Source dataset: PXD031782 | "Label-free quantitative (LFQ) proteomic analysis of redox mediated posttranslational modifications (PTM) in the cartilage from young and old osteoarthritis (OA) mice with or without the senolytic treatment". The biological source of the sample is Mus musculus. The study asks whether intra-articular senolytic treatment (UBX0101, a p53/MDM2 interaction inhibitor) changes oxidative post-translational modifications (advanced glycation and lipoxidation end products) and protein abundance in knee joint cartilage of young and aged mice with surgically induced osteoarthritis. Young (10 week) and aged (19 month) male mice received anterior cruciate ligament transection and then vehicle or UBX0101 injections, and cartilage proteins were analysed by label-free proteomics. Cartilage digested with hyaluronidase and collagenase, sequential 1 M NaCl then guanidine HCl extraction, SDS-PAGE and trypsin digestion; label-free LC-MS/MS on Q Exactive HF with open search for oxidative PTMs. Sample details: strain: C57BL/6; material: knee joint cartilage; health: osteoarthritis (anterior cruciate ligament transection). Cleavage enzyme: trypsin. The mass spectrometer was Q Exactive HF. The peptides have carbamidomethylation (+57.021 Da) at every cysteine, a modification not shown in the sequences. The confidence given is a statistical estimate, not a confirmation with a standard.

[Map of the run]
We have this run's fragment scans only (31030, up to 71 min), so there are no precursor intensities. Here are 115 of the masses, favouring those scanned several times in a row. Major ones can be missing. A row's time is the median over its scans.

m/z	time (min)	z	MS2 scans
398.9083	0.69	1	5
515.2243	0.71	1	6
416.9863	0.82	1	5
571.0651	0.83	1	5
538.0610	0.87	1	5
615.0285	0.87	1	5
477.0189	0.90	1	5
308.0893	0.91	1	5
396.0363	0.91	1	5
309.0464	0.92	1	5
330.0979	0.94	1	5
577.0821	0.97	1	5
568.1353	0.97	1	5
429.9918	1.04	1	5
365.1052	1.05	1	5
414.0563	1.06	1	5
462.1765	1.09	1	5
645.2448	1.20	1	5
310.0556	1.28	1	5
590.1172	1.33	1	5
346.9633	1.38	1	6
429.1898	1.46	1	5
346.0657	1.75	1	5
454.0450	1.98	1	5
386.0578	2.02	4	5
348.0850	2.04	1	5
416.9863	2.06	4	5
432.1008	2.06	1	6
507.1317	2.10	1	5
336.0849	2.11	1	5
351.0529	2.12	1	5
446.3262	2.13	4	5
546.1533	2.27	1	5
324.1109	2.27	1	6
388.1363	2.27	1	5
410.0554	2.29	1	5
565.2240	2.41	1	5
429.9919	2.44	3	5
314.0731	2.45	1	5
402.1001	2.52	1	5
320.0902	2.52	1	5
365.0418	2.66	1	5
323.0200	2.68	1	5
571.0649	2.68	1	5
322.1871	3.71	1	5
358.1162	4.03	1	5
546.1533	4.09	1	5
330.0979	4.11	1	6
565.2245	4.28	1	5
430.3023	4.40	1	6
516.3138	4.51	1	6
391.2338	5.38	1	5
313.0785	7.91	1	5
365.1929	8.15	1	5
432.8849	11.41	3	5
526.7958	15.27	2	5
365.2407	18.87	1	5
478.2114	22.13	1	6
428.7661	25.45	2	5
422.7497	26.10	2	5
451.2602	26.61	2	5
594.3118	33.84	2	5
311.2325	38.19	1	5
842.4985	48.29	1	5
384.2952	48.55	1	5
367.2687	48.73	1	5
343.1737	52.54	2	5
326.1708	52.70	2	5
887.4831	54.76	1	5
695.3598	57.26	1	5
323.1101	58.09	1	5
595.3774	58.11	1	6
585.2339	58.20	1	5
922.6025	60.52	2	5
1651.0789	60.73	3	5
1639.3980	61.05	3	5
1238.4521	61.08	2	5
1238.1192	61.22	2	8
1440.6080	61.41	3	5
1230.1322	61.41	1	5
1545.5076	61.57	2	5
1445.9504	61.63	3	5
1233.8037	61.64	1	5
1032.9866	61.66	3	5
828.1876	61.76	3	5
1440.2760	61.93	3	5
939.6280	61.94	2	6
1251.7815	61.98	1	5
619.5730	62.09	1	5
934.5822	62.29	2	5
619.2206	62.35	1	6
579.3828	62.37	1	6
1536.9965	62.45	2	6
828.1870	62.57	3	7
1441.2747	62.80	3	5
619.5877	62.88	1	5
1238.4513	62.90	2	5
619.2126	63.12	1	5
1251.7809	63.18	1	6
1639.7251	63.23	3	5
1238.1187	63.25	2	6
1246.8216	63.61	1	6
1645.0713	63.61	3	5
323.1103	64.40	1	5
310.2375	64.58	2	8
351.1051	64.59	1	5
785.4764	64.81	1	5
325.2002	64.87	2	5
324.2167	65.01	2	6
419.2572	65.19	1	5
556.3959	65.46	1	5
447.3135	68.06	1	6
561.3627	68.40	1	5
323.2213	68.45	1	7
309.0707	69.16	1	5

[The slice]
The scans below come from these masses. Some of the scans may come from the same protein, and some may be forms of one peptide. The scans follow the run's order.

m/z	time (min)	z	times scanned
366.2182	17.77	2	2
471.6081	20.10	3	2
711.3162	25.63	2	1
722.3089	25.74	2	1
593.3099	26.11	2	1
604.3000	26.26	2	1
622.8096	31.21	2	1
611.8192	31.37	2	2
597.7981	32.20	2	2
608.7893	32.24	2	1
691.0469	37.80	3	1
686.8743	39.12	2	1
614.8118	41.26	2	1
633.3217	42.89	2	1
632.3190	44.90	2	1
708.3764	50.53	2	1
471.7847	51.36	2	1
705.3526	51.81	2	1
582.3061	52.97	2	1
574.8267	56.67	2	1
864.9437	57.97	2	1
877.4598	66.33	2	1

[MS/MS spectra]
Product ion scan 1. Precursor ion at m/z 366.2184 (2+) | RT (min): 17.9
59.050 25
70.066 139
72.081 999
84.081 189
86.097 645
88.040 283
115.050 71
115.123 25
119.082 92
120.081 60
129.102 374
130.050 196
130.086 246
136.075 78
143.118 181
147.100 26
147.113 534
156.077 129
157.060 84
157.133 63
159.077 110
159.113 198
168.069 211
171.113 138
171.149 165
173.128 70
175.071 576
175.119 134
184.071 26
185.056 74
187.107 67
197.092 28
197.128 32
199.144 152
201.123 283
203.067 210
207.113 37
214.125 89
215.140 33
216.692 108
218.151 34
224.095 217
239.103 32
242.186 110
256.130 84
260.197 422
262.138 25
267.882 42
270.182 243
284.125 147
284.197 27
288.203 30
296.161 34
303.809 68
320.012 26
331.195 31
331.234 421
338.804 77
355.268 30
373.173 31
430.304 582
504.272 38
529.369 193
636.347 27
Peak identities:
y1 +K 147.113
y2 +L 260.197
y3 +A 331.234
y4 +V 430.304
y5 +V 529.369
b2 +DS 203.067
y1-H2O 129.102
y1-NH3 130.086
y2-H2O 242.186
b2-H2O 185.056
b3-H2O 284.125
a1 88.040
a2 175.071
int(VA-CO) 143.118
int(SV-CO) 159.113
int(VA) 171.113
int(VV-CO) 171.149
int(SV) 187.107
int(VV) 199.144
int(VVA) 270.182
int(VAL) 284.197
Imm-V 72.081
Imm-K-NH3 84.081
Imm-L/I 86.097
ID: DSVVALK
Chance of being right: 95%
Protein: Collagen alpha-3(VI) chain (Col6a3, E9PWQ3)

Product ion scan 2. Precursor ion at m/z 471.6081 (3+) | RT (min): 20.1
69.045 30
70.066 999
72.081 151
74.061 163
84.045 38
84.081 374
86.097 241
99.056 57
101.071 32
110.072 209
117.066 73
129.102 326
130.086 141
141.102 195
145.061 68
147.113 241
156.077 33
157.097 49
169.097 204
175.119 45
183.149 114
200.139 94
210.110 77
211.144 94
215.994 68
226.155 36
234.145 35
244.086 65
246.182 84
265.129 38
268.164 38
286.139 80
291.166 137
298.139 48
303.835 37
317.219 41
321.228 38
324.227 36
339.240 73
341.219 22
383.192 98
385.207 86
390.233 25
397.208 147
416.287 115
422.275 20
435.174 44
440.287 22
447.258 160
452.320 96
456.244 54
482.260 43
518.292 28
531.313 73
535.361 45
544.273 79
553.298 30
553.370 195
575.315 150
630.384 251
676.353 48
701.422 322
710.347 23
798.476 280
Peak identities:
y1 +K 147.113
y1++ 74.061
y2 +S 234.145
y3 +G 291.166
y4 +V 390.233
y5 +G 447.258
y6 +A 518.292
y7 +G 575.315
y8 +T 676.353
b2 +KP 226.155
b3 +I 339.240
b4 +L 452.320
b5 +T 553.370
y1-H2O 129.102
y1-NH3 130.086
b3-H2O 321.228
b5-H2O 535.361
int(GS-CO) 117.066
int(GS) 145.061
int(GV) 157.097
int(PI-CO) 183.149
int(PI) 211.144
int(TPS) 286.139
int(PIL) 324.227
Imm-P 70.066
Imm-V 72.081
Imm-K-NH3 84.081
Imm-L/I 86.097
ID: KPILTPSTGAGVGSK
Chance of being right: 99%
Protein: Collagen alpha-3(VI) chain (Col6a3, E9PWQ3)

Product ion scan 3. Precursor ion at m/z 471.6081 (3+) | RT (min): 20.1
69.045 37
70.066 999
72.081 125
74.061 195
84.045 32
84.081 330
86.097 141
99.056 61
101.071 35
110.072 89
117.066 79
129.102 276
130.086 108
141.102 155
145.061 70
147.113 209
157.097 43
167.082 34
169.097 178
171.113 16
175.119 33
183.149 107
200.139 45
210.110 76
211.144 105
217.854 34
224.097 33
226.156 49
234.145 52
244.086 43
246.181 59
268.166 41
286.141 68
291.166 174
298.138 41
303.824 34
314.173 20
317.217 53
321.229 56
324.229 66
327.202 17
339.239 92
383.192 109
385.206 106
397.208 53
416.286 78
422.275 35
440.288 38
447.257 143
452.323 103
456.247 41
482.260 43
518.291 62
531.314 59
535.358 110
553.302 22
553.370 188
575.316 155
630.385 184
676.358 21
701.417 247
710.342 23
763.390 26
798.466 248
Same precursor as scan 2 and at about the same time. Recurring here: that scan's y1, y1++, y2, y3, y5, y6, y7 and y8.
Peak identities:
y1 +K 147.113
y1++ 74.061
y2 +S 234.145
y3 +G 291.166
y5 +GV 447.257
y6 +A 518.291
y7 +G 575.316
y8 +T 676.358
y9 +S 763.390
b2 +KP 226.156
b3 +I 339.239
b4 +L 452.323
b5 +T 553.370
y1-H2O 129.102
y1-NH3 130.086
b3-H2O 321.229
b5-H2O 535.358
int(GS-CO) 117.066
int(GS) 145.061
int(GV) 157.097
int(PI-CO) 183.149
int(PI) 211.144
int(TPS) 286.141
int(PIL) 324.229
Imm-P 70.066
Imm-V 72.081
Imm-K-NH3 84.081
Imm-L/I 86.097
ID: KPILTPSTGAGVGSK
Chance of being right: 99%
Protein: Collagen alpha-3(VI) chain (Col6a3, E9PWQ3)

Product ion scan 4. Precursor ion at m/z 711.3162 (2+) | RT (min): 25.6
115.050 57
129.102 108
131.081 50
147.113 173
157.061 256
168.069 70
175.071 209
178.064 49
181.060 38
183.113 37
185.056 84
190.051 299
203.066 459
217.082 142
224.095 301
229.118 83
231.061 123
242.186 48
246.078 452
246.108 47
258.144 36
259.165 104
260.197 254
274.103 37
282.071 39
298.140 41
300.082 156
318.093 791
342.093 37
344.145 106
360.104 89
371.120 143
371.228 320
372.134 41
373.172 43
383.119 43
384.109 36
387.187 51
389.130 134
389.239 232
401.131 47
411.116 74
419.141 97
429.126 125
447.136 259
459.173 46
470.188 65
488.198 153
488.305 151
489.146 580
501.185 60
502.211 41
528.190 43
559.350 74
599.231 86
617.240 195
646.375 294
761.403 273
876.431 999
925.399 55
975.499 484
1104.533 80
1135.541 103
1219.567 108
Peak identities:
y1 +K 147.113
y2 +L 260.197
y3 +E 389.239
y4 +V 488.305
y5 +A 559.350
y6 +S 646.375
y7 +D 761.403
y8 +D 876.431
y9 +V 975.499
y10 +E 1104.533
y11 +D 1219.567
b2 +SD 203.066
b3 +D 318.093
b4 +E 447.136
y1-H2O 129.102
y2-H2O 242.186
y3-H2O 371.228
b2-H2O 185.056
b3-H2O 300.082
b4-H2O 429.126
b5-H2O 528.190
a2 175.071
a4 419.141
int(EV) 229.118
int(DD) 231.061
int(SAV) 258.144
int(DSA) 274.103
int(DDE-H2O) 342.093
int(DEV) 344.145
int(DDE) 360.104
int(DSAV) 373.172
int(SAVE) 387.187
int(DDSA) 389.130
int(DDEV) 459.173
ID: SDDEVDDSAVELK
Chance of being right: 99%
Protein: Collagen alpha-3(VI) chain (Col6a3, E9PWQ3)

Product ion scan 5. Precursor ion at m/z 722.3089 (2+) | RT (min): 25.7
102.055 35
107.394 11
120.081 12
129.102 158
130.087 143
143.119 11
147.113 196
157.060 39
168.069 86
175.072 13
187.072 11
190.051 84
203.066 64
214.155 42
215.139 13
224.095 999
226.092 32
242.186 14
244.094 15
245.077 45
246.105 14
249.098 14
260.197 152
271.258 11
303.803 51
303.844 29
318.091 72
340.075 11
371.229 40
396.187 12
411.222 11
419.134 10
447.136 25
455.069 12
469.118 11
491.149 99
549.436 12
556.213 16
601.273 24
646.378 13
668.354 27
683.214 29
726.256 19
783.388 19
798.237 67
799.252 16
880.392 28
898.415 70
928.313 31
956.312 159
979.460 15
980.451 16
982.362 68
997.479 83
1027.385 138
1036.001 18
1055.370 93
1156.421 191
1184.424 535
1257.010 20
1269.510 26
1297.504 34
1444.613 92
Relative to scan 4, the neutral mass is about 21.99 Da heavier. Shared peaks include scan 4's b2, b3, b4, y1, y2 and y6. Moved by the same mass: scan 4's y8 to 898.415, y9 to 997.479.
Peak identities:
y1 +K 147.113
y2 +L 260.197
y6 646.378
y8 +D[Cation:Na]D 898.415
y9 +V 997.479
b2 +SD 203.066
b3 +D 318.091
b4 +E 447.136
b6 +VD[Cation:Na] 683.214
b7 +D 798.237
b9 +SA 956.312
b10 +V 1055.370
b11 +E 1184.424
b12 +L 1297.504
y1-H2O 129.102
y1-NH3 130.087
y2-H2O 242.186
y3-H2O 371.229
y8-H2O 880.392
y9-H2O 979.460
y9-NH3 980.451
a2 175.072
a9 928.313
a10 1027.385
a11 1156.421
a12 1269.510
int(DE) 245.077
int(D[Cation:Na]DS) 340.075
Imm-E 102.055
ID: SDDEVDDSAVELK + a sodium ion in place of a proton (+21.982 Da) (site open)
Chance of being right: 90%
Protein: Collagen alpha-3(VI) chain (Col6a3, E9PWQ3)

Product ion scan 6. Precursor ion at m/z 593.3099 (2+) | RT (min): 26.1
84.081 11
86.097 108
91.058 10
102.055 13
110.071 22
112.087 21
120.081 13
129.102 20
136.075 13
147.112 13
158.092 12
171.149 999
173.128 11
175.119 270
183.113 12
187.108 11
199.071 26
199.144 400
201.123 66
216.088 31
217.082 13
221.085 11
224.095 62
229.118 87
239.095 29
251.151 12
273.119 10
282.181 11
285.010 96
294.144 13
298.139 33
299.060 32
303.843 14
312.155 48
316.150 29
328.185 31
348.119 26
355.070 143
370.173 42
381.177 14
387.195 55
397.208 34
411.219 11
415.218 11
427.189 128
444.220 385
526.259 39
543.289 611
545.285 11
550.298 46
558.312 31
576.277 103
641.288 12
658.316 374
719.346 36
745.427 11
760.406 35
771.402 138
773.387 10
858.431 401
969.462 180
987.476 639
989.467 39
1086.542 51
Peak identities:
y1 +R 175.119
y3 +PD 387.195
y4 +G 444.220
y5 +V 543.289
y6 +D 658.316
y7 +L 771.402
y8 +S 858.431
y9 +E 987.476
y10 +V 1086.542
b2 +VV 199.144
b3 +E 328.185
b4 +S 415.218
y1-NH3 158.092
y2-NH3 273.119
y3-NH3 370.173
y4-NH3 427.189
y5-NH3 526.259
y6-NH3 641.288
y9-H2O 969.462
b4-H2O 397.208
a2 171.149
int(SL-CO) 173.128
int(SL-H2O) 183.113
int(ES-H2O) 199.071
int(SL) 201.123
int(ES) 217.082
int(VE) 229.118
int(VES-H2O) 298.139
int(VES) 316.150
Imm-L/I 86.097
Imm-E 102.055
Imm-R-NH3 112.087
ID: VVESLDVGPDR
Chance of being right: 99%
Protein: Collagen alpha-3(VI) chain (Col6a3, E9PWQ3)

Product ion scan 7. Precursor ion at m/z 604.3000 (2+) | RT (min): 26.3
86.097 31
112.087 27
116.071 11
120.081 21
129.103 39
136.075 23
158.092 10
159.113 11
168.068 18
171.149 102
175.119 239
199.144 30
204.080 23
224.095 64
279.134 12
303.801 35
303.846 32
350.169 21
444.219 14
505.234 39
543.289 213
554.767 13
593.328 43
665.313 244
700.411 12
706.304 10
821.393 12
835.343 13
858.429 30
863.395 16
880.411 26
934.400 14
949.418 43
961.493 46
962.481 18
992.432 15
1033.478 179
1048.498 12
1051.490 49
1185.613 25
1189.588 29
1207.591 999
Relative to scan 6, the neutral mass is about 21.98 Da heavier. Recurring here: scan 6's b2, y1, y4, y5 and y8. Moved by the same mass: that scan's b3 to 350.169.
Peak identities:
y1 +R 175.119
y4 +GPD 444.219
y5 +V 543.289
y8 +SLD 858.429
y9++ +E[Cation:Na] 505.234
y10++ +V 554.767
b2 +VV 199.144
b3 +E[Cation:Na] 350.169
b6 +SLD 665.313
b8 +VG 821.393
b10 +PD 1033.478
y1-NH3 158.092
y9-NH3 992.432
a2 171.149
precursor 1207.591
Imm-L/I 86.097
Imm-R-NH3 112.087
ID: VVESLDVGPDR and a sodium ion in place of a proton (+21.982 Da), position not fixed by the fragments
Chance of being right: 90%
Protein: Collagen alpha-3(VI) chain (Col6a3, E9PWQ3)

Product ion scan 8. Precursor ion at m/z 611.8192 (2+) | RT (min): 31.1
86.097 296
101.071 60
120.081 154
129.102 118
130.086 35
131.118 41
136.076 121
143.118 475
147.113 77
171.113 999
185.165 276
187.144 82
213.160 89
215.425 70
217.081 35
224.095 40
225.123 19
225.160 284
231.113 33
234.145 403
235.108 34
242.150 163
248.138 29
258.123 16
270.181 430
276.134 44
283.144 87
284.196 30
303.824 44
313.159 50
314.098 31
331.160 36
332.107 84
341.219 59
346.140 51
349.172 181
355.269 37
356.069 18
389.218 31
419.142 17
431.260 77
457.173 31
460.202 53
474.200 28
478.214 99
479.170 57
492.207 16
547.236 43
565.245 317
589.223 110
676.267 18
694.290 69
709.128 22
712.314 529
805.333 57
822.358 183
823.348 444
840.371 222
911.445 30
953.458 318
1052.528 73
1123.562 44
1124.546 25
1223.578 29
Peak identities:
y1 +K 147.113
y2 +S 234.145
y3 +D 349.172
y4 +E 478.214
y5 +S 565.245
y6 +F 712.314
y7 +Q 840.371
y8 +I 953.458
y9 +V 1052.528
y10 +A 1123.562
b2 +VA 171.113
b3 +V 270.181
y1-H2O 129.102
y1-NH3 130.086
y3-H2O 331.160
y4-H2O 460.202
y5-H2O 547.236
y7-H2O 822.358
y7-NH3 823.348
a2 143.118
int(VI-CO) 185.165
int(VI) 213.160
int(SE) 217.081
int(FS) 235.108
int(IQ) 242.150
int(QF-CO) 248.138
int(QF) 276.134
int(AVI) 284.196
int(SED-H2O) 314.098
int(SED) 332.107
int(VIQ) 341.219
int(IQF) 389.218
int(SEDS) 419.142
int(QFSE) 492.207
Imm-L/I 86.097
Imm-Q 101.071
Imm-F 120.081
ID: VAVIQFSEDSK
Chance of being right: 99%
Protein: Collagen alpha-3(VI) chain (Col6a3, E9PWQ3)

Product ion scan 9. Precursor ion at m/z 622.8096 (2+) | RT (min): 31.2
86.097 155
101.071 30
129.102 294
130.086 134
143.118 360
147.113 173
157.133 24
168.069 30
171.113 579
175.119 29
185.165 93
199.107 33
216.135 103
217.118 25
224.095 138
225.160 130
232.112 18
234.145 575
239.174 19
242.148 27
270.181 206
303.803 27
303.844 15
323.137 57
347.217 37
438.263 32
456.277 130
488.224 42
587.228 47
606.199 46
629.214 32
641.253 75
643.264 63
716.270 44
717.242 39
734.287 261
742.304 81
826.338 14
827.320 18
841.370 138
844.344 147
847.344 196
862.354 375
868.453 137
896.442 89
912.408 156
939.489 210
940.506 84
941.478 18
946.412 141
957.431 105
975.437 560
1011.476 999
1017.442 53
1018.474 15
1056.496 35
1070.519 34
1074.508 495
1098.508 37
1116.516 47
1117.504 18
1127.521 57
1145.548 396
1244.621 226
Against scan 8, the neutral mass is about 21.98 Da heavier. The peaks in common include scan 8's b2, b3, y1 and y2. Shifted by that mass: that scan's y5 to 587.228, y7 to 862.354, y8 to 975.437, y9 to 1074.508, y10 to 1145.548.
Peak identities:
y1 +K 147.113
y2 +S 234.145
y5 +SE[Cation:Na]D 587.228
y7 +QF 862.354
y8 +I 975.437
y8++ 488.224
y9 +V 1074.508
y10 +A 1145.548
b2 +VA 171.113
b3 +V 270.181
b8 896.442
b9 +D 1011.476
b10 +S 1098.508
y1-H2O 129.102
y1-NH3 130.086
y2-H2O 216.135
y2-NH3 217.118
y7-H2O 844.344
y8-H2O 957.431
y9-H2O 1056.496
a2 143.118
a8 868.453
a10 1070.519
precursor 1244.621
int(IQ) 242.148
Imm-L/I 86.097
Imm-Q 101.071
ID: VAVIQFSEDSK, carrying a sodium ion in place of a proton (+21.982 Da) at an undetermined site
Chance of being right: 90%
Protein: Collagen alpha-3(VI) chain (Col6a3, E9PWQ3)

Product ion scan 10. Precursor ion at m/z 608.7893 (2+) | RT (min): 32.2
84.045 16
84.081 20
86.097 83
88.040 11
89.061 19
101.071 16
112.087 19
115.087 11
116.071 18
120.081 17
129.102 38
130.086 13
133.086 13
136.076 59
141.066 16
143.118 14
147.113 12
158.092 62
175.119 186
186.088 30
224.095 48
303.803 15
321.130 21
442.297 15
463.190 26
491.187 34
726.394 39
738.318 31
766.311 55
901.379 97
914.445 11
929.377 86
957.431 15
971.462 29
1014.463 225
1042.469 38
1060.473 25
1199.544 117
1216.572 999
Peak identities:
y1 +R 175.119
y5 726.394
b2 +NA 186.088
b5 +GPE[Cation:Na] 491.187
b7 +FQ 766.311
b8 +Y 929.377
b9 +I 1042.469
y8-NH3 1014.463
a2 158.092
a5 463.190
a7 738.318
a8 901.379
precursor 1216.572
Imm-Q-NH3 84.045
Imm-L/I 86.097
Imm-Q 101.071
Imm-R-NH3 112.087
Imm-F 120.081
Imm-Y 136.076
ID: NAGPEFQYIR with a sodium ion in place of a proton (+21.982 Da) (unlocalised)
Chance of being right: 90%
Protein: Collagen alpha-3(VI) chain (Col6a3, E9PWQ3)

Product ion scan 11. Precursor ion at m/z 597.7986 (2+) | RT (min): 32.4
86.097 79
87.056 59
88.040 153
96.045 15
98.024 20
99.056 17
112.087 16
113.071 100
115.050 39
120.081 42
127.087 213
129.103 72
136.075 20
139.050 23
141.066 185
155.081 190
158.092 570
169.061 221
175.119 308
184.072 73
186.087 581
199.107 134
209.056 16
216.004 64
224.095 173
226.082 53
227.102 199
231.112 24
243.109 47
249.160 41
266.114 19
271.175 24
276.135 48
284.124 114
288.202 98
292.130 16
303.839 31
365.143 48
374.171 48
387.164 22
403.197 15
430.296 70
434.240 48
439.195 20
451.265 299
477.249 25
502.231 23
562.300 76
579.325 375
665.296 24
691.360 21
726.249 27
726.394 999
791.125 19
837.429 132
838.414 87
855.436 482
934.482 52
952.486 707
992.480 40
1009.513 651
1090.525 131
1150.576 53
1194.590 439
Against scan 10, this peptide measures about 21.98 Da lighter. The peaks in common include that scan's b2, y1 and y5.
Peak identities:
y1 +R 175.119
y2 +I 288.202
y3 +Y 451.265
y4 +Q 579.325
y5 +F 726.394
y6 +E 855.436
y7 +P 952.486
y8 +G 1009.513
b2 +NA 186.087
b3 +G 243.109
y2-NH3 271.175
y3-NH3 434.240
y4-NH3 562.300
y6-H2O 837.429
y6-NH3 838.414
y7-H2O 934.482
y8-NH3 992.480
b2-NH3 169.061
b3-NH3 226.082
a1 87.056
a2 158.092
precursor 1194.590
int(GP-CO) 127.087
int(GP) 155.081
int(PE-CO) 199.107
int(PE) 227.102
int(GPE-H2O) 266.114
int(FQ) 276.135
int(GPE) 284.124
int(QY) 292.130
int(PEF) 374.171
int(FQY) 439.195
int(PEFQ) 502.231
int(PEFQY) 665.296
Imm-L/I 86.097
Imm-R-NH3 112.087
Imm-F 120.081
Imm-Y 136.075
ID: NAGPEFQYIR
Chance of being right: 99%
Protein: Collagen alpha-3(VI) chain (Col6a3, E9PWQ3)

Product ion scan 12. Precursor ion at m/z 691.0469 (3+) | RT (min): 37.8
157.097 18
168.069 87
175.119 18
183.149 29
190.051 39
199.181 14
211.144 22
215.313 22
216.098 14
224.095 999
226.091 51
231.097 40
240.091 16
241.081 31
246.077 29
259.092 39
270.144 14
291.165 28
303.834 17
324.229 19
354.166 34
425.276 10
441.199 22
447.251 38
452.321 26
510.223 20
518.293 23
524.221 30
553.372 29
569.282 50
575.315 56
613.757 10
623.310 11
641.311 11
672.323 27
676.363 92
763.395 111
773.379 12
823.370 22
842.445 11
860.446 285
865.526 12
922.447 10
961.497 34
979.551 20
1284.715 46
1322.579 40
Compared with scan 2, this peptide measures about 658.32 Da heavier. Recurring here: scan 2's y3, y5, y6, y7 and y8.
Peak identities:
y3 +GSK 291.165
y5 +GV 447.251
y6 +A 518.293
y7 +G 575.315
y8 +T 676.363
y9 +S 763.395
y10 +P 860.446
y11 +T 961.497
y14 +PIL 1284.715
b2 +EE 259.092
y10-H2O 842.445
b2-H2O 241.081
b3-H2O 354.166
b4-H2O 441.199
b6-H2O 641.311
b9-H2O 979.551
a2 231.097
int(PIL) 324.229
int(PILT) 425.276
int(LKPI) 452.321
ID: EELSSLKPILTPSTGAGVGSK
Chance of being right: 99%
Protein: Collagen alpha-3(VI) chain (Col6a3, E9PWQ3)

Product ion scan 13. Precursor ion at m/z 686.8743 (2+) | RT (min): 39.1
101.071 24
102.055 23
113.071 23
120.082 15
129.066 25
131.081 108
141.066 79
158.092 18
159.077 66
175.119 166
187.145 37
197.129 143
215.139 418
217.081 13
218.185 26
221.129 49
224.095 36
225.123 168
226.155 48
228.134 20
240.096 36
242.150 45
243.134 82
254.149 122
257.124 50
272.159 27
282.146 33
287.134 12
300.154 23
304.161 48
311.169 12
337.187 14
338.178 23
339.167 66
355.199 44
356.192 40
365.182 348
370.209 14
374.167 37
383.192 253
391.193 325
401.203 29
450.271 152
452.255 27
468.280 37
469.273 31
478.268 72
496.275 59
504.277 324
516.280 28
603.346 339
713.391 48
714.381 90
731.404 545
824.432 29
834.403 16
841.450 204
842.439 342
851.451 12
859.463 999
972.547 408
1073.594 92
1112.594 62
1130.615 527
Peak identities:
y1 +R 175.119
y2 +E 304.161
y3 +S 391.193
y4 +I 504.277
y5 +V 603.346
y6 +Q 731.404
y7 +Q 859.463
y8 +I 972.547
y9 +T 1073.594
y10 +G 1130.615
b2 +EL 243.134
b3 +G 300.154
b4 +T 401.203
y1-NH3 158.092
y2-NH3 287.134
y3-NH3 374.167
y6-H2O 713.391
y6-NH3 714.381
y7-H2O 841.450
y7-NH3 842.439
y8-NH3++ 478.268
b2-H2O 225.123
b3-H2O 282.146
b4-H2O 383.192
b5-H2O 496.275
a1 102.055
a2 215.139
a3 272.159
int(GT-CO) 131.081
int(GT-H2O) 141.066
int(GT) 159.077
int(SE) 217.081
int(QV) 228.134
int(IQ) 242.150
int(QQ) 257.124
int(QQV) 356.192
int(IQQ) 370.209
Imm-Q 101.071
ID: ELGTIQQVISER
Chance of being right: 99%
Protein: Collagen alpha-3(VI) chain (Col6a3, E9PWQ3)

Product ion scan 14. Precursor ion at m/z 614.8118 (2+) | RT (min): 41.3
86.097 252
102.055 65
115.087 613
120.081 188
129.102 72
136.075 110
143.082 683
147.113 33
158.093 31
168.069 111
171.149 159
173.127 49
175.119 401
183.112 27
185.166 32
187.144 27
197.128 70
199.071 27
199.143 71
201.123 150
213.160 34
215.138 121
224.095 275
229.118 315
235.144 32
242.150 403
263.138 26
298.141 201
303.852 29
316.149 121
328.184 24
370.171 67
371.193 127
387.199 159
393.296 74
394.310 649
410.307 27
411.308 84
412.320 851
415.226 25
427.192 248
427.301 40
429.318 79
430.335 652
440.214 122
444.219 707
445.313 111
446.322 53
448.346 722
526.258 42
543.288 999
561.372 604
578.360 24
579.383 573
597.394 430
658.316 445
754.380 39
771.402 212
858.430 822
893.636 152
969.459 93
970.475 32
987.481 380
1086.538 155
Against scan 6, this peptide measures about 43.00 Da heavier. The peaks in common include that scan's y3, y4, y5, y6, y7, y8, y9 and y10. Moved by the same mass: scan 6's b2 to 242.150, b3 to 371.193.
Peak identities:
y1 +R 175.119
y3 +PD 387.199
y4 +G 444.219
y5 +V 543.288
y6 +D 658.316
y7 +L 771.402
y8 +S 858.430
y9 +E 987.481
y10 +V 1086.538
b1 +[Carbamyl]-V 143.082
b2 +V 242.150
b3 +E 371.193
y1-NH3 158.093
y3-NH3 370.171
y4-NH3 427.192
y5-NH3 526.258
y7-NH3 754.380
y9-H2O 969.459
b4-H2O 440.214
a1 115.087
int(SL-CO) 173.127
int(SL-H2O) 183.112
int(SL) 201.123
int(VE) 229.118
int(VES-H2O) 298.141
int(VES) 316.149
int(LDV) 328.184
Imm-L/I 86.097
Imm-E 102.055
ID: [Carbamyl]-VVESLDVGPDR
Chance of being right: 90%
Protein: Collagen alpha-3(VI) chain (Col6a3, E9PWQ3)

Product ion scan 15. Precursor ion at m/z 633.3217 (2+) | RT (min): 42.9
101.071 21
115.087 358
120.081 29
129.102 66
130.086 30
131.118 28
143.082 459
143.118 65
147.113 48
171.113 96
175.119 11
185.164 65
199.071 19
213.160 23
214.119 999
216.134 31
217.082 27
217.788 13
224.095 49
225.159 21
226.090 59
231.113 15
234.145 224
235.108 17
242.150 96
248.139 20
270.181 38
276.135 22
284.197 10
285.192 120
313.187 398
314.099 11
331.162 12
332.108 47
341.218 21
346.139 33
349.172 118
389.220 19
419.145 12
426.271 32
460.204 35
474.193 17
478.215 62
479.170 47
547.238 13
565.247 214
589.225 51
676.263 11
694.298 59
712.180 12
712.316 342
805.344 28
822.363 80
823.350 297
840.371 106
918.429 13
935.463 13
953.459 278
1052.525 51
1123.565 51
Relative to scan 8, this peptide measures about 43.00 Da heavier. The peaks in common include scan 8's y3, y4, y5, y6, y7, y8, y9 and y10. Shifted by that mass: scan 8's b2 to 214.119, b3 to 313.187.
Peak identities:
y1 +K 147.113
y2 +S 234.145
y3 +D 349.172
y4 +E 478.215
y5 +S 565.247
y6 +F 712.316
y7 +Q 840.371
y8 +I 953.459
y9 +V 1052.525
y10 +A 1123.565
b1 +[Carbamyl]-V 143.082
b2 +A 214.119
b3 +V 313.187
b4 +I 426.271
y1-H2O 129.102
y1-NH3 130.086
y2-H2O 216.134
y3-H2O 331.162
y4-H2O 460.204
y5-H2O 547.238
y6-H2O 694.298
y7-H2O 822.363
y7-NH3 823.350
a1 115.087
a3 285.192
int(AV-CO) 143.118
int(AV) 171.113
int(VI-CO) 185.164
int(SE-H2O) 199.071
int(VI) 213.160
int(SE) 217.082
int(FS) 235.108
int(IQ) 242.150
int(QF-CO) 248.139
int(QF) 276.135
int(AVI) 284.197
int(SED-H2O) 314.099
int(SED) 332.108
int(VIQ) 341.218
int(IQF) 389.220
Imm-Q 101.071
Imm-F 120.081
ID: [Carbamyl]-VAVIQFSEDSK
Chance of being right: 90%
Protein: Collagen alpha-3(VI) chain (Col6a3, E9PWQ3)

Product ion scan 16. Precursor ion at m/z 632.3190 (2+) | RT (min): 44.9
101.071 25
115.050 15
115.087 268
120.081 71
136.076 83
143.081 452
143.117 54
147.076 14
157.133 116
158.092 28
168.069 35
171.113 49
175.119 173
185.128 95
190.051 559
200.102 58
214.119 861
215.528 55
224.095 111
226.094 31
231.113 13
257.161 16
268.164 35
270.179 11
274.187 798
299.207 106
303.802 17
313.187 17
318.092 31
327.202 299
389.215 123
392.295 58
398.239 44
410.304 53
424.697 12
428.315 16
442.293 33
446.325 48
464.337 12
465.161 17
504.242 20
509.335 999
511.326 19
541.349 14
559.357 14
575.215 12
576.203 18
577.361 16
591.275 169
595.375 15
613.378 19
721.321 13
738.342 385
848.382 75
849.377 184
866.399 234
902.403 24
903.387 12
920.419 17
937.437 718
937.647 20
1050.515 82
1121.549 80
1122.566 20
Peak identities:
y1 +R 175.119
y2 +V 274.187
y3 +D 389.215
y4 +D 504.242
y5 +S 591.275
y6 +F 738.342
y7 +Q 866.399
y8 +A 937.437
y9 +I 1050.515
y10 +A 1121.549
b1 +[Carbamyl]-V 143.081
b2 +A 214.119
b3 +I 327.202
b4 +A 398.239
y1-NH3 158.092
y2-NH3 257.161
y6-NH3 721.321
y7-H2O 848.382
y7-NH3 849.377
y7-H2O++ 424.697
y8-NH3 920.419
a1 115.087
a3 299.207
int(AI-CO) 157.133
int(AI) 185.128
int(AQ) 200.102
int(IAQ) 313.187
int(SDD) 318.092
int(FSDD) 465.161
Imm-Q 101.071
Imm-F 120.081
ID: [Carbamyl]-VAIAQFSDDVR
Chance of being right: 90%
Protein: Collagen alpha-3(VI) chain (Col6a3, E9PWQ3)

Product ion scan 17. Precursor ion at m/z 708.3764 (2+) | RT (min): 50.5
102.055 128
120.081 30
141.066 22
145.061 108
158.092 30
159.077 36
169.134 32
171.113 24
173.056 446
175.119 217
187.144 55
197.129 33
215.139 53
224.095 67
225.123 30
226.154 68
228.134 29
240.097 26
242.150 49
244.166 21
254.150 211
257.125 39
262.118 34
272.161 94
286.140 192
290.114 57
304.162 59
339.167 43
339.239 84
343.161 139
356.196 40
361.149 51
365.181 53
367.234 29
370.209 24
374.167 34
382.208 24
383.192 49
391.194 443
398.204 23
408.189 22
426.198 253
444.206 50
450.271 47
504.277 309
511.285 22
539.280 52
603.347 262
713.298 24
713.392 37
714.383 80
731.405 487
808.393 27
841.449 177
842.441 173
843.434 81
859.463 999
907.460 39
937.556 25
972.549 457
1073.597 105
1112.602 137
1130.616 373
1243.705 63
Compared with scan 13, this peptide measures about 43.00 Da heavier. The peaks in common include that scan's y3, y4, y5, y6, y7, y8, y9 and y10. Moved by the same mass: that scan's b2 to 286.140, b3 to 343.161, b4 to 444.206.
Peak identities:
y1 +R 175.119
y2 +E 304.162
y3 +S 391.194
y4 +I 504.277
y5 +V 603.347
y6 +Q 731.405
y7 +Q 859.463
y8 +I 972.549
y9 +T 1073.597
y10 +G 1130.616
y11 +L 1243.705
b1 +[Carbamyl]-E 173.056
b2 +L 286.140
b3 +G 343.161
b4 +T 444.206
b10 1112.602
y1-NH3 158.092
y3-NH3 374.167
y6-H2O 713.392
y6-NH3 714.383
y7-H2O 841.449
y7-NH3 842.441
b4-H2O 426.198
b5-H2O 539.280
a1 145.061
int(GT-H2O) 141.066
int(GT) 159.077
int(LG) 171.113
int(TI-CO) 187.144
int(TI-H2O) 197.129
int(TI) 215.139
int(QV) 228.134
int(IQ) 242.150
int(LGT-H2O) 254.150
int(QQ) 257.125
int(LGT) 272.161
int(QQV) 356.196
int(IQQ) 370.209
Imm-E 102.055
ID: [Carbamyl]-ELGTIQQVISER
Chance of being right: 90%
Protein: Collagen alpha-3(VI) chain (Col6a3, E9PWQ3)

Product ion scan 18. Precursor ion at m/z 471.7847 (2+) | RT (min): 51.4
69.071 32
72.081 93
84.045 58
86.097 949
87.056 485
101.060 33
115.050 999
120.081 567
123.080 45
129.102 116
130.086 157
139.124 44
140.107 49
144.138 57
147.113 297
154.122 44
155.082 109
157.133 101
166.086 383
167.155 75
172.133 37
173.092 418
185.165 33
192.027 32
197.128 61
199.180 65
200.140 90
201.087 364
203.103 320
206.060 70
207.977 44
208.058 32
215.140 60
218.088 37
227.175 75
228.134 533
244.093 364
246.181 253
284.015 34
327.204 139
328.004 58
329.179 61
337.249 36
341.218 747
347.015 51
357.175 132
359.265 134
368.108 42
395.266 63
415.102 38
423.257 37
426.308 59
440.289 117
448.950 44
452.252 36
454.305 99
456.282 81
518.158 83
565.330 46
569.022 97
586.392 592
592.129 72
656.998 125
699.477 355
Peak identities:
y1 +K 147.113
y2 +V 246.181
y3 +L 359.265
y5 +LN 586.392
y6 +I 699.477
b1 +[Carbamyl]-A 115.050
b2 +E 244.093
b3 +I 357.175
y1-H2O 129.102
y1-NH3 130.086
y4-NH3 456.282
b4-H2O 452.252
a1 87.056
a3 329.179
int(IL-CO) 199.180
int(LN-CO) 200.140
int(IL) 227.175
int(LN) 228.134
int(NLV) 327.204
int(ILN) 341.218
int(LNLV) 440.289
int(ILNL) 454.305
Imm-V 72.081
Imm-E-H2O 84.045
Imm-L/I 86.097
ID: [Carbamyl]-AEILNLVK
Chance of being right: 85%
Protein: Collagen alpha-3(VI) chain (Col6a3, E9PWQ3)

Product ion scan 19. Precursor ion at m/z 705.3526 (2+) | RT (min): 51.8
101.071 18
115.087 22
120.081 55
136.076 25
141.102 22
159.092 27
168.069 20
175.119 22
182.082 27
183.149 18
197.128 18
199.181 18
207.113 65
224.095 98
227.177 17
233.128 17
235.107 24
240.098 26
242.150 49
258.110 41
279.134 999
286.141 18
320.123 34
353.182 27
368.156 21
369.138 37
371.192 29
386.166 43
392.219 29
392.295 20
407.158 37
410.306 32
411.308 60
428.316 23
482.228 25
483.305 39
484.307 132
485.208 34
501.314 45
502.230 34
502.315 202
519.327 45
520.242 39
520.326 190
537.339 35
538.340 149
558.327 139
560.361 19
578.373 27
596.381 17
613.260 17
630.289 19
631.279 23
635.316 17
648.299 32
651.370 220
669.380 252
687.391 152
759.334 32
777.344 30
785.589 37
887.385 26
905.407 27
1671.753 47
Peak identities:
y1 +Y 182.082
y2 +P 279.134
y3 +L 392.219
b2 +SF 235.107
b4 +GD 407.158
b5 +L 520.242
b6 +Q 648.299
b7 +E 777.344
b8 +Q 905.407
b5-H2O 502.230
b6-H2O 630.289
b6-NH3 631.279
b7-H2O 759.334
b8-H2O 887.385
a2 207.113
int(GDL) 286.141
int(FGD) 320.123
int(LQE-H2O) 353.182
int(QEQ-H2O) 368.156
int(LQE) 371.192
int(QEQ) 386.166
Imm-Q 101.071
Imm-F 120.081
Imm-Y 136.076
ID: SFGDLQEQILPY
Chance of being right: 99%
Protein: Collagen alpha-3(VI) chain (Col6a3, E9PWQ3)

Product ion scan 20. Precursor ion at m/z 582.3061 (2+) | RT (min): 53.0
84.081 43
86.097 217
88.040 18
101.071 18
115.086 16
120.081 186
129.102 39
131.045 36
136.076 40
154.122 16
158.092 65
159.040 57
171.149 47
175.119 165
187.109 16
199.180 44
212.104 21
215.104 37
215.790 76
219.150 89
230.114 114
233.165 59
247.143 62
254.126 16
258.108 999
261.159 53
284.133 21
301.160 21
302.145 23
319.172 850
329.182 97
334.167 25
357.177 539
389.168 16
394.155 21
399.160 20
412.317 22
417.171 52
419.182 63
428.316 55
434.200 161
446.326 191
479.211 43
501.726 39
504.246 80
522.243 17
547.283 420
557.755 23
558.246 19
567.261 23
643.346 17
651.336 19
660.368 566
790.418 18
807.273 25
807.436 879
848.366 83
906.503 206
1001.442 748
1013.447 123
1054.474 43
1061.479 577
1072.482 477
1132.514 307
Peak identities:
y1 +R 175.119
y3 +GS 319.172
y4 +D 434.200
y5 +I 547.283
y6 +L 660.368
y7 +F 807.436
y8 +V 906.503
b1 +[Carbamyl]-D 159.040
b2 +V 258.108
b3 +V 357.177
b4 +F 504.246
y1-NH3 158.092
y3-H2O 301.160
y3-NH3 302.145
y4-NH3 417.171
y6-NH3 643.346
a1 131.045
a2 230.114
a3 329.182
int(VF-CO) 219.150
int(FL-CO) 233.165
int(VF) 247.143
int(FL) 261.159
Imm-L/I 86.097
Imm-D 88.040
Imm-F 120.081
ID: [Carbamyl]-DVVFLIDGSR
Chance of being right: 90%
Protein: Collagen alpha-3(VI) chain (Col6a3, E9PWQ3)

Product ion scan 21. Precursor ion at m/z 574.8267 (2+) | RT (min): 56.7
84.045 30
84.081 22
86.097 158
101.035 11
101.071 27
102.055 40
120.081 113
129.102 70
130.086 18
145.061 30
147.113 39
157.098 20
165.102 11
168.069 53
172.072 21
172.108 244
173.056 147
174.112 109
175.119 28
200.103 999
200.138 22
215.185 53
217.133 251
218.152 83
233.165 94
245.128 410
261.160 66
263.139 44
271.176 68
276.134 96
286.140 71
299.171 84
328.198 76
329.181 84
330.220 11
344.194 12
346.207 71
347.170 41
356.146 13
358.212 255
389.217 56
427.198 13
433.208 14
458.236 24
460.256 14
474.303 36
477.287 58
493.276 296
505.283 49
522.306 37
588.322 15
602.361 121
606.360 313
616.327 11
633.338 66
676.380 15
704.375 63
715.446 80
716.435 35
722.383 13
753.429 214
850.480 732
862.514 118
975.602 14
Peak identities:
y1 +K 147.113
y2 +A 218.152
y3 +Q 346.207
y4 +F 493.276
y5 +I 606.360
y6 +F 753.429
y7 +P 850.480
b1 +[Carbamyl]-G 101.035
b2 +V 200.103
b3 +V 299.171
y1-H2O 129.102
y1-NH3 130.086
y2-H2O 200.138
y3-H2O 328.198
y3-NH3 329.181
a2 172.108
a3 271.176
int(PF-CO) 217.133
int(FI-CO) 233.165
int(PF) 245.128
int(FI) 261.160
int(FQ) 276.134
int(VPF) 344.194
int(FQA) 347.170
int(PFI) 358.212
int(IFQ) 389.217
int(IFQA) 460.256
int(PFIF) 505.283
int(PFIFQ) 633.338
int(PFIFQA) 704.375
Imm-Q-NH3 84.045
Imm-K-NH3 84.081
Imm-L/I 86.097
Imm-Q 101.071
Imm-F 120.081
ID: [Carbamyl]-GVVPFIFQAK
Chance of being right: 85%
Protein: Collagen alpha-3(VI) chain (Col6a3, E9PWQ3)

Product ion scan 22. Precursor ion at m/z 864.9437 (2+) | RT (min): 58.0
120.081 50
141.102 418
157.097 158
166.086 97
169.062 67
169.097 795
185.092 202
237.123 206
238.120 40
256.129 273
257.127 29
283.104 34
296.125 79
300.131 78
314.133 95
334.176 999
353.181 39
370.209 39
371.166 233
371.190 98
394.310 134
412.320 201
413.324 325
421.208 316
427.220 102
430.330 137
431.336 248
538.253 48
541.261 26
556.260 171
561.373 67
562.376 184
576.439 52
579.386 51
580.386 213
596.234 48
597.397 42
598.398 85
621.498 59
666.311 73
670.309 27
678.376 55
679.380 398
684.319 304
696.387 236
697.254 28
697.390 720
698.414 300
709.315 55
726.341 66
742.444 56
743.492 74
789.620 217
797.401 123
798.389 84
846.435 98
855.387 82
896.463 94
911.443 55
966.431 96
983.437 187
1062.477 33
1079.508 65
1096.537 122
Peak identities:
y1 +F 166.086
y2 +A 237.123
y3 +P 334.176
y4 +S 421.208
b3 +NAN 300.131
b7 726.341
b8 +E 855.387
b9 +Q 983.437
b10 +I 1096.537
b2-NH3 169.062
b3-NH3 283.104
b6-NH3 596.234
b7-NH3 709.315
b10-NH3 1079.508
int(SPA-H2O) 238.120
int(SPA) 256.129
int(PSE-H2O) 296.125
int(PSE) 314.133
int(LEQ-H2O) 353.181
int(LEQ) 371.190
int(PSEL) 427.220
int(PSELE) 556.260
int(PSELEQ) 684.319
Imm-F 120.081
ID: NANPSELEQIVLSPAF
Chance of being right: 99%
Protein: Collagen alpha-3(VI) chain (Col6a3, E9PWQ3)

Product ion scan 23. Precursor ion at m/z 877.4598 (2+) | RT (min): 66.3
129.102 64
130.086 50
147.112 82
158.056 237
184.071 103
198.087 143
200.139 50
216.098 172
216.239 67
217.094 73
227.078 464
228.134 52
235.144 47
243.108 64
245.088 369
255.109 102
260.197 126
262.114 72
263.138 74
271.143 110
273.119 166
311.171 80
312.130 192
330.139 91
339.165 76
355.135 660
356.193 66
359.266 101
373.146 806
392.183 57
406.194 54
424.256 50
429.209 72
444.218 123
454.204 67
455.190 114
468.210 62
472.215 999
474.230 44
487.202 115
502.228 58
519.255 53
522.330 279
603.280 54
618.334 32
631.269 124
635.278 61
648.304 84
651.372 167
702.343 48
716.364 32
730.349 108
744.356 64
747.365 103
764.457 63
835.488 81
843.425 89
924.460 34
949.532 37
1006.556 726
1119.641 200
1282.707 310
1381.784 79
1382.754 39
Peak identities:
y1 +K 147.112
y2 +L 260.197
y3 +V 359.266
y4 +Y 522.330
y5 +E 651.372
y6 +L 764.457
y7 +A 835.488
y8 +N 949.532
y9 +G 1006.556
y10 +I 1119.641
y11 +Y 1282.707
y12 +V 1381.784
b2 +[Carbamyl]-GG 158.056
b3 +S 245.088
b4 +Q 373.146
b5 +V 472.215
b6 +Y 635.278
y1-H2O 129.102
y1-NH3 130.086
b3-H2O 227.078
b4-H2O 355.135
b5-H2O 454.204
b5-NH3 455.190
b7-H2O 730.349
a3 217.094
a5 444.218
int(SQ-H2O) 198.087
int(QV-CO) 200.139
int(SQ) 216.098
int(QV) 228.134
int(VY-CO) 235.144
int(GNA) 243.108
int(GSQ-H2O) 255.109
int(VY) 263.138
int(GSQ) 273.119
int(IGNA) 356.193
int(EYV) 392.183
int(LEY) 406.194
ID: [Carbamyl]-GGSQVYIGNALEYVLK
Chance of being right: 90%
Protein: Collagen alpha-3(VI) chain (Col6a3, E9PWQ3)

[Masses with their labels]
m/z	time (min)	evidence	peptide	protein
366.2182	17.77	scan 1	DSVVALK	Col6a3
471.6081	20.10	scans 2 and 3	KPILTPSTGAGVGSK	Col6a3
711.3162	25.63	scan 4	SDDEVDDSAVELK	Col6a3
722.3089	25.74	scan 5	SDDEVDDSAVELK and a sodium ion in place of a proton (+21.982 Da), position not fixed by the fragments	Col6a3
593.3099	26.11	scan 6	VVESLDVGPDR	Col6a3
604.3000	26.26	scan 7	VVESLDVGPDR and a sodium ion in place of a proton (+21.982 Da), position not fixed by the fragments	Col6a3
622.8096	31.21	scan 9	VAVIQFSEDSK with a sodium ion in place of a proton (+21.982 Da) (unlocalised)	Col6a3
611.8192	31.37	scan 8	VAVIQFSEDSK	Col6a3
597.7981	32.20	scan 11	NAGPEFQYIR	Col6a3
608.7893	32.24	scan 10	NAGPEFQYIR plus a sodium ion in place of a proton (+21.982 Da), site not determined	Col6a3
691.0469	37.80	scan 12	EELSSLKPILTPSTGAGVGSK	Col6a3
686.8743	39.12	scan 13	ELGTIQQVISER	Col6a3
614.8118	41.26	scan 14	[Carbamyl]-VVESLDVGPDR	Col6a3
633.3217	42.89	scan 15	[Carbamyl]-VAVIQFSEDSK	Col6a3
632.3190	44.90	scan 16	[Carbamyl]-VAIAQFSDDVR	Col6a3
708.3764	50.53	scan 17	[Carbamyl]-ELGTIQQVISER	Col6a3
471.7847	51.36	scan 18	[Carbamyl]-AEILNLVK	Col6a3
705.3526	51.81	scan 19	SFGDLQEQILPY	Col6a3
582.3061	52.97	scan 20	[Carbamyl]-DVVFLIDGSR	Col6a3
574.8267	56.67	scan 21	[Carbamyl]-GVVPFIFQAK	Col6a3
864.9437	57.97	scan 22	NANPSELEQIVLSPAF	Col6a3
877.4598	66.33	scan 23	[Carbamyl]-GGSQVYIGNALEYVLK	Col6a3

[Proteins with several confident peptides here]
- Scans 1, 2, 3, 4, 5, 6, 7, 8, 9, 10, 11, 12, 13, 14, 15, 16, 17, 18, 19, 20, 21, 22 and 23: 15 peptides of Collagen alpha-3(VI) chain (Col6a3, E9PWQ3). These scans cover residues 363-369, 406-417, 874-884, 896-903, 966-991, 1051-1061, 1190-1201, 1208-1228, 1230-1249, 1268-1278, 1303-1318 and 1345-1357 of its 3284 residues.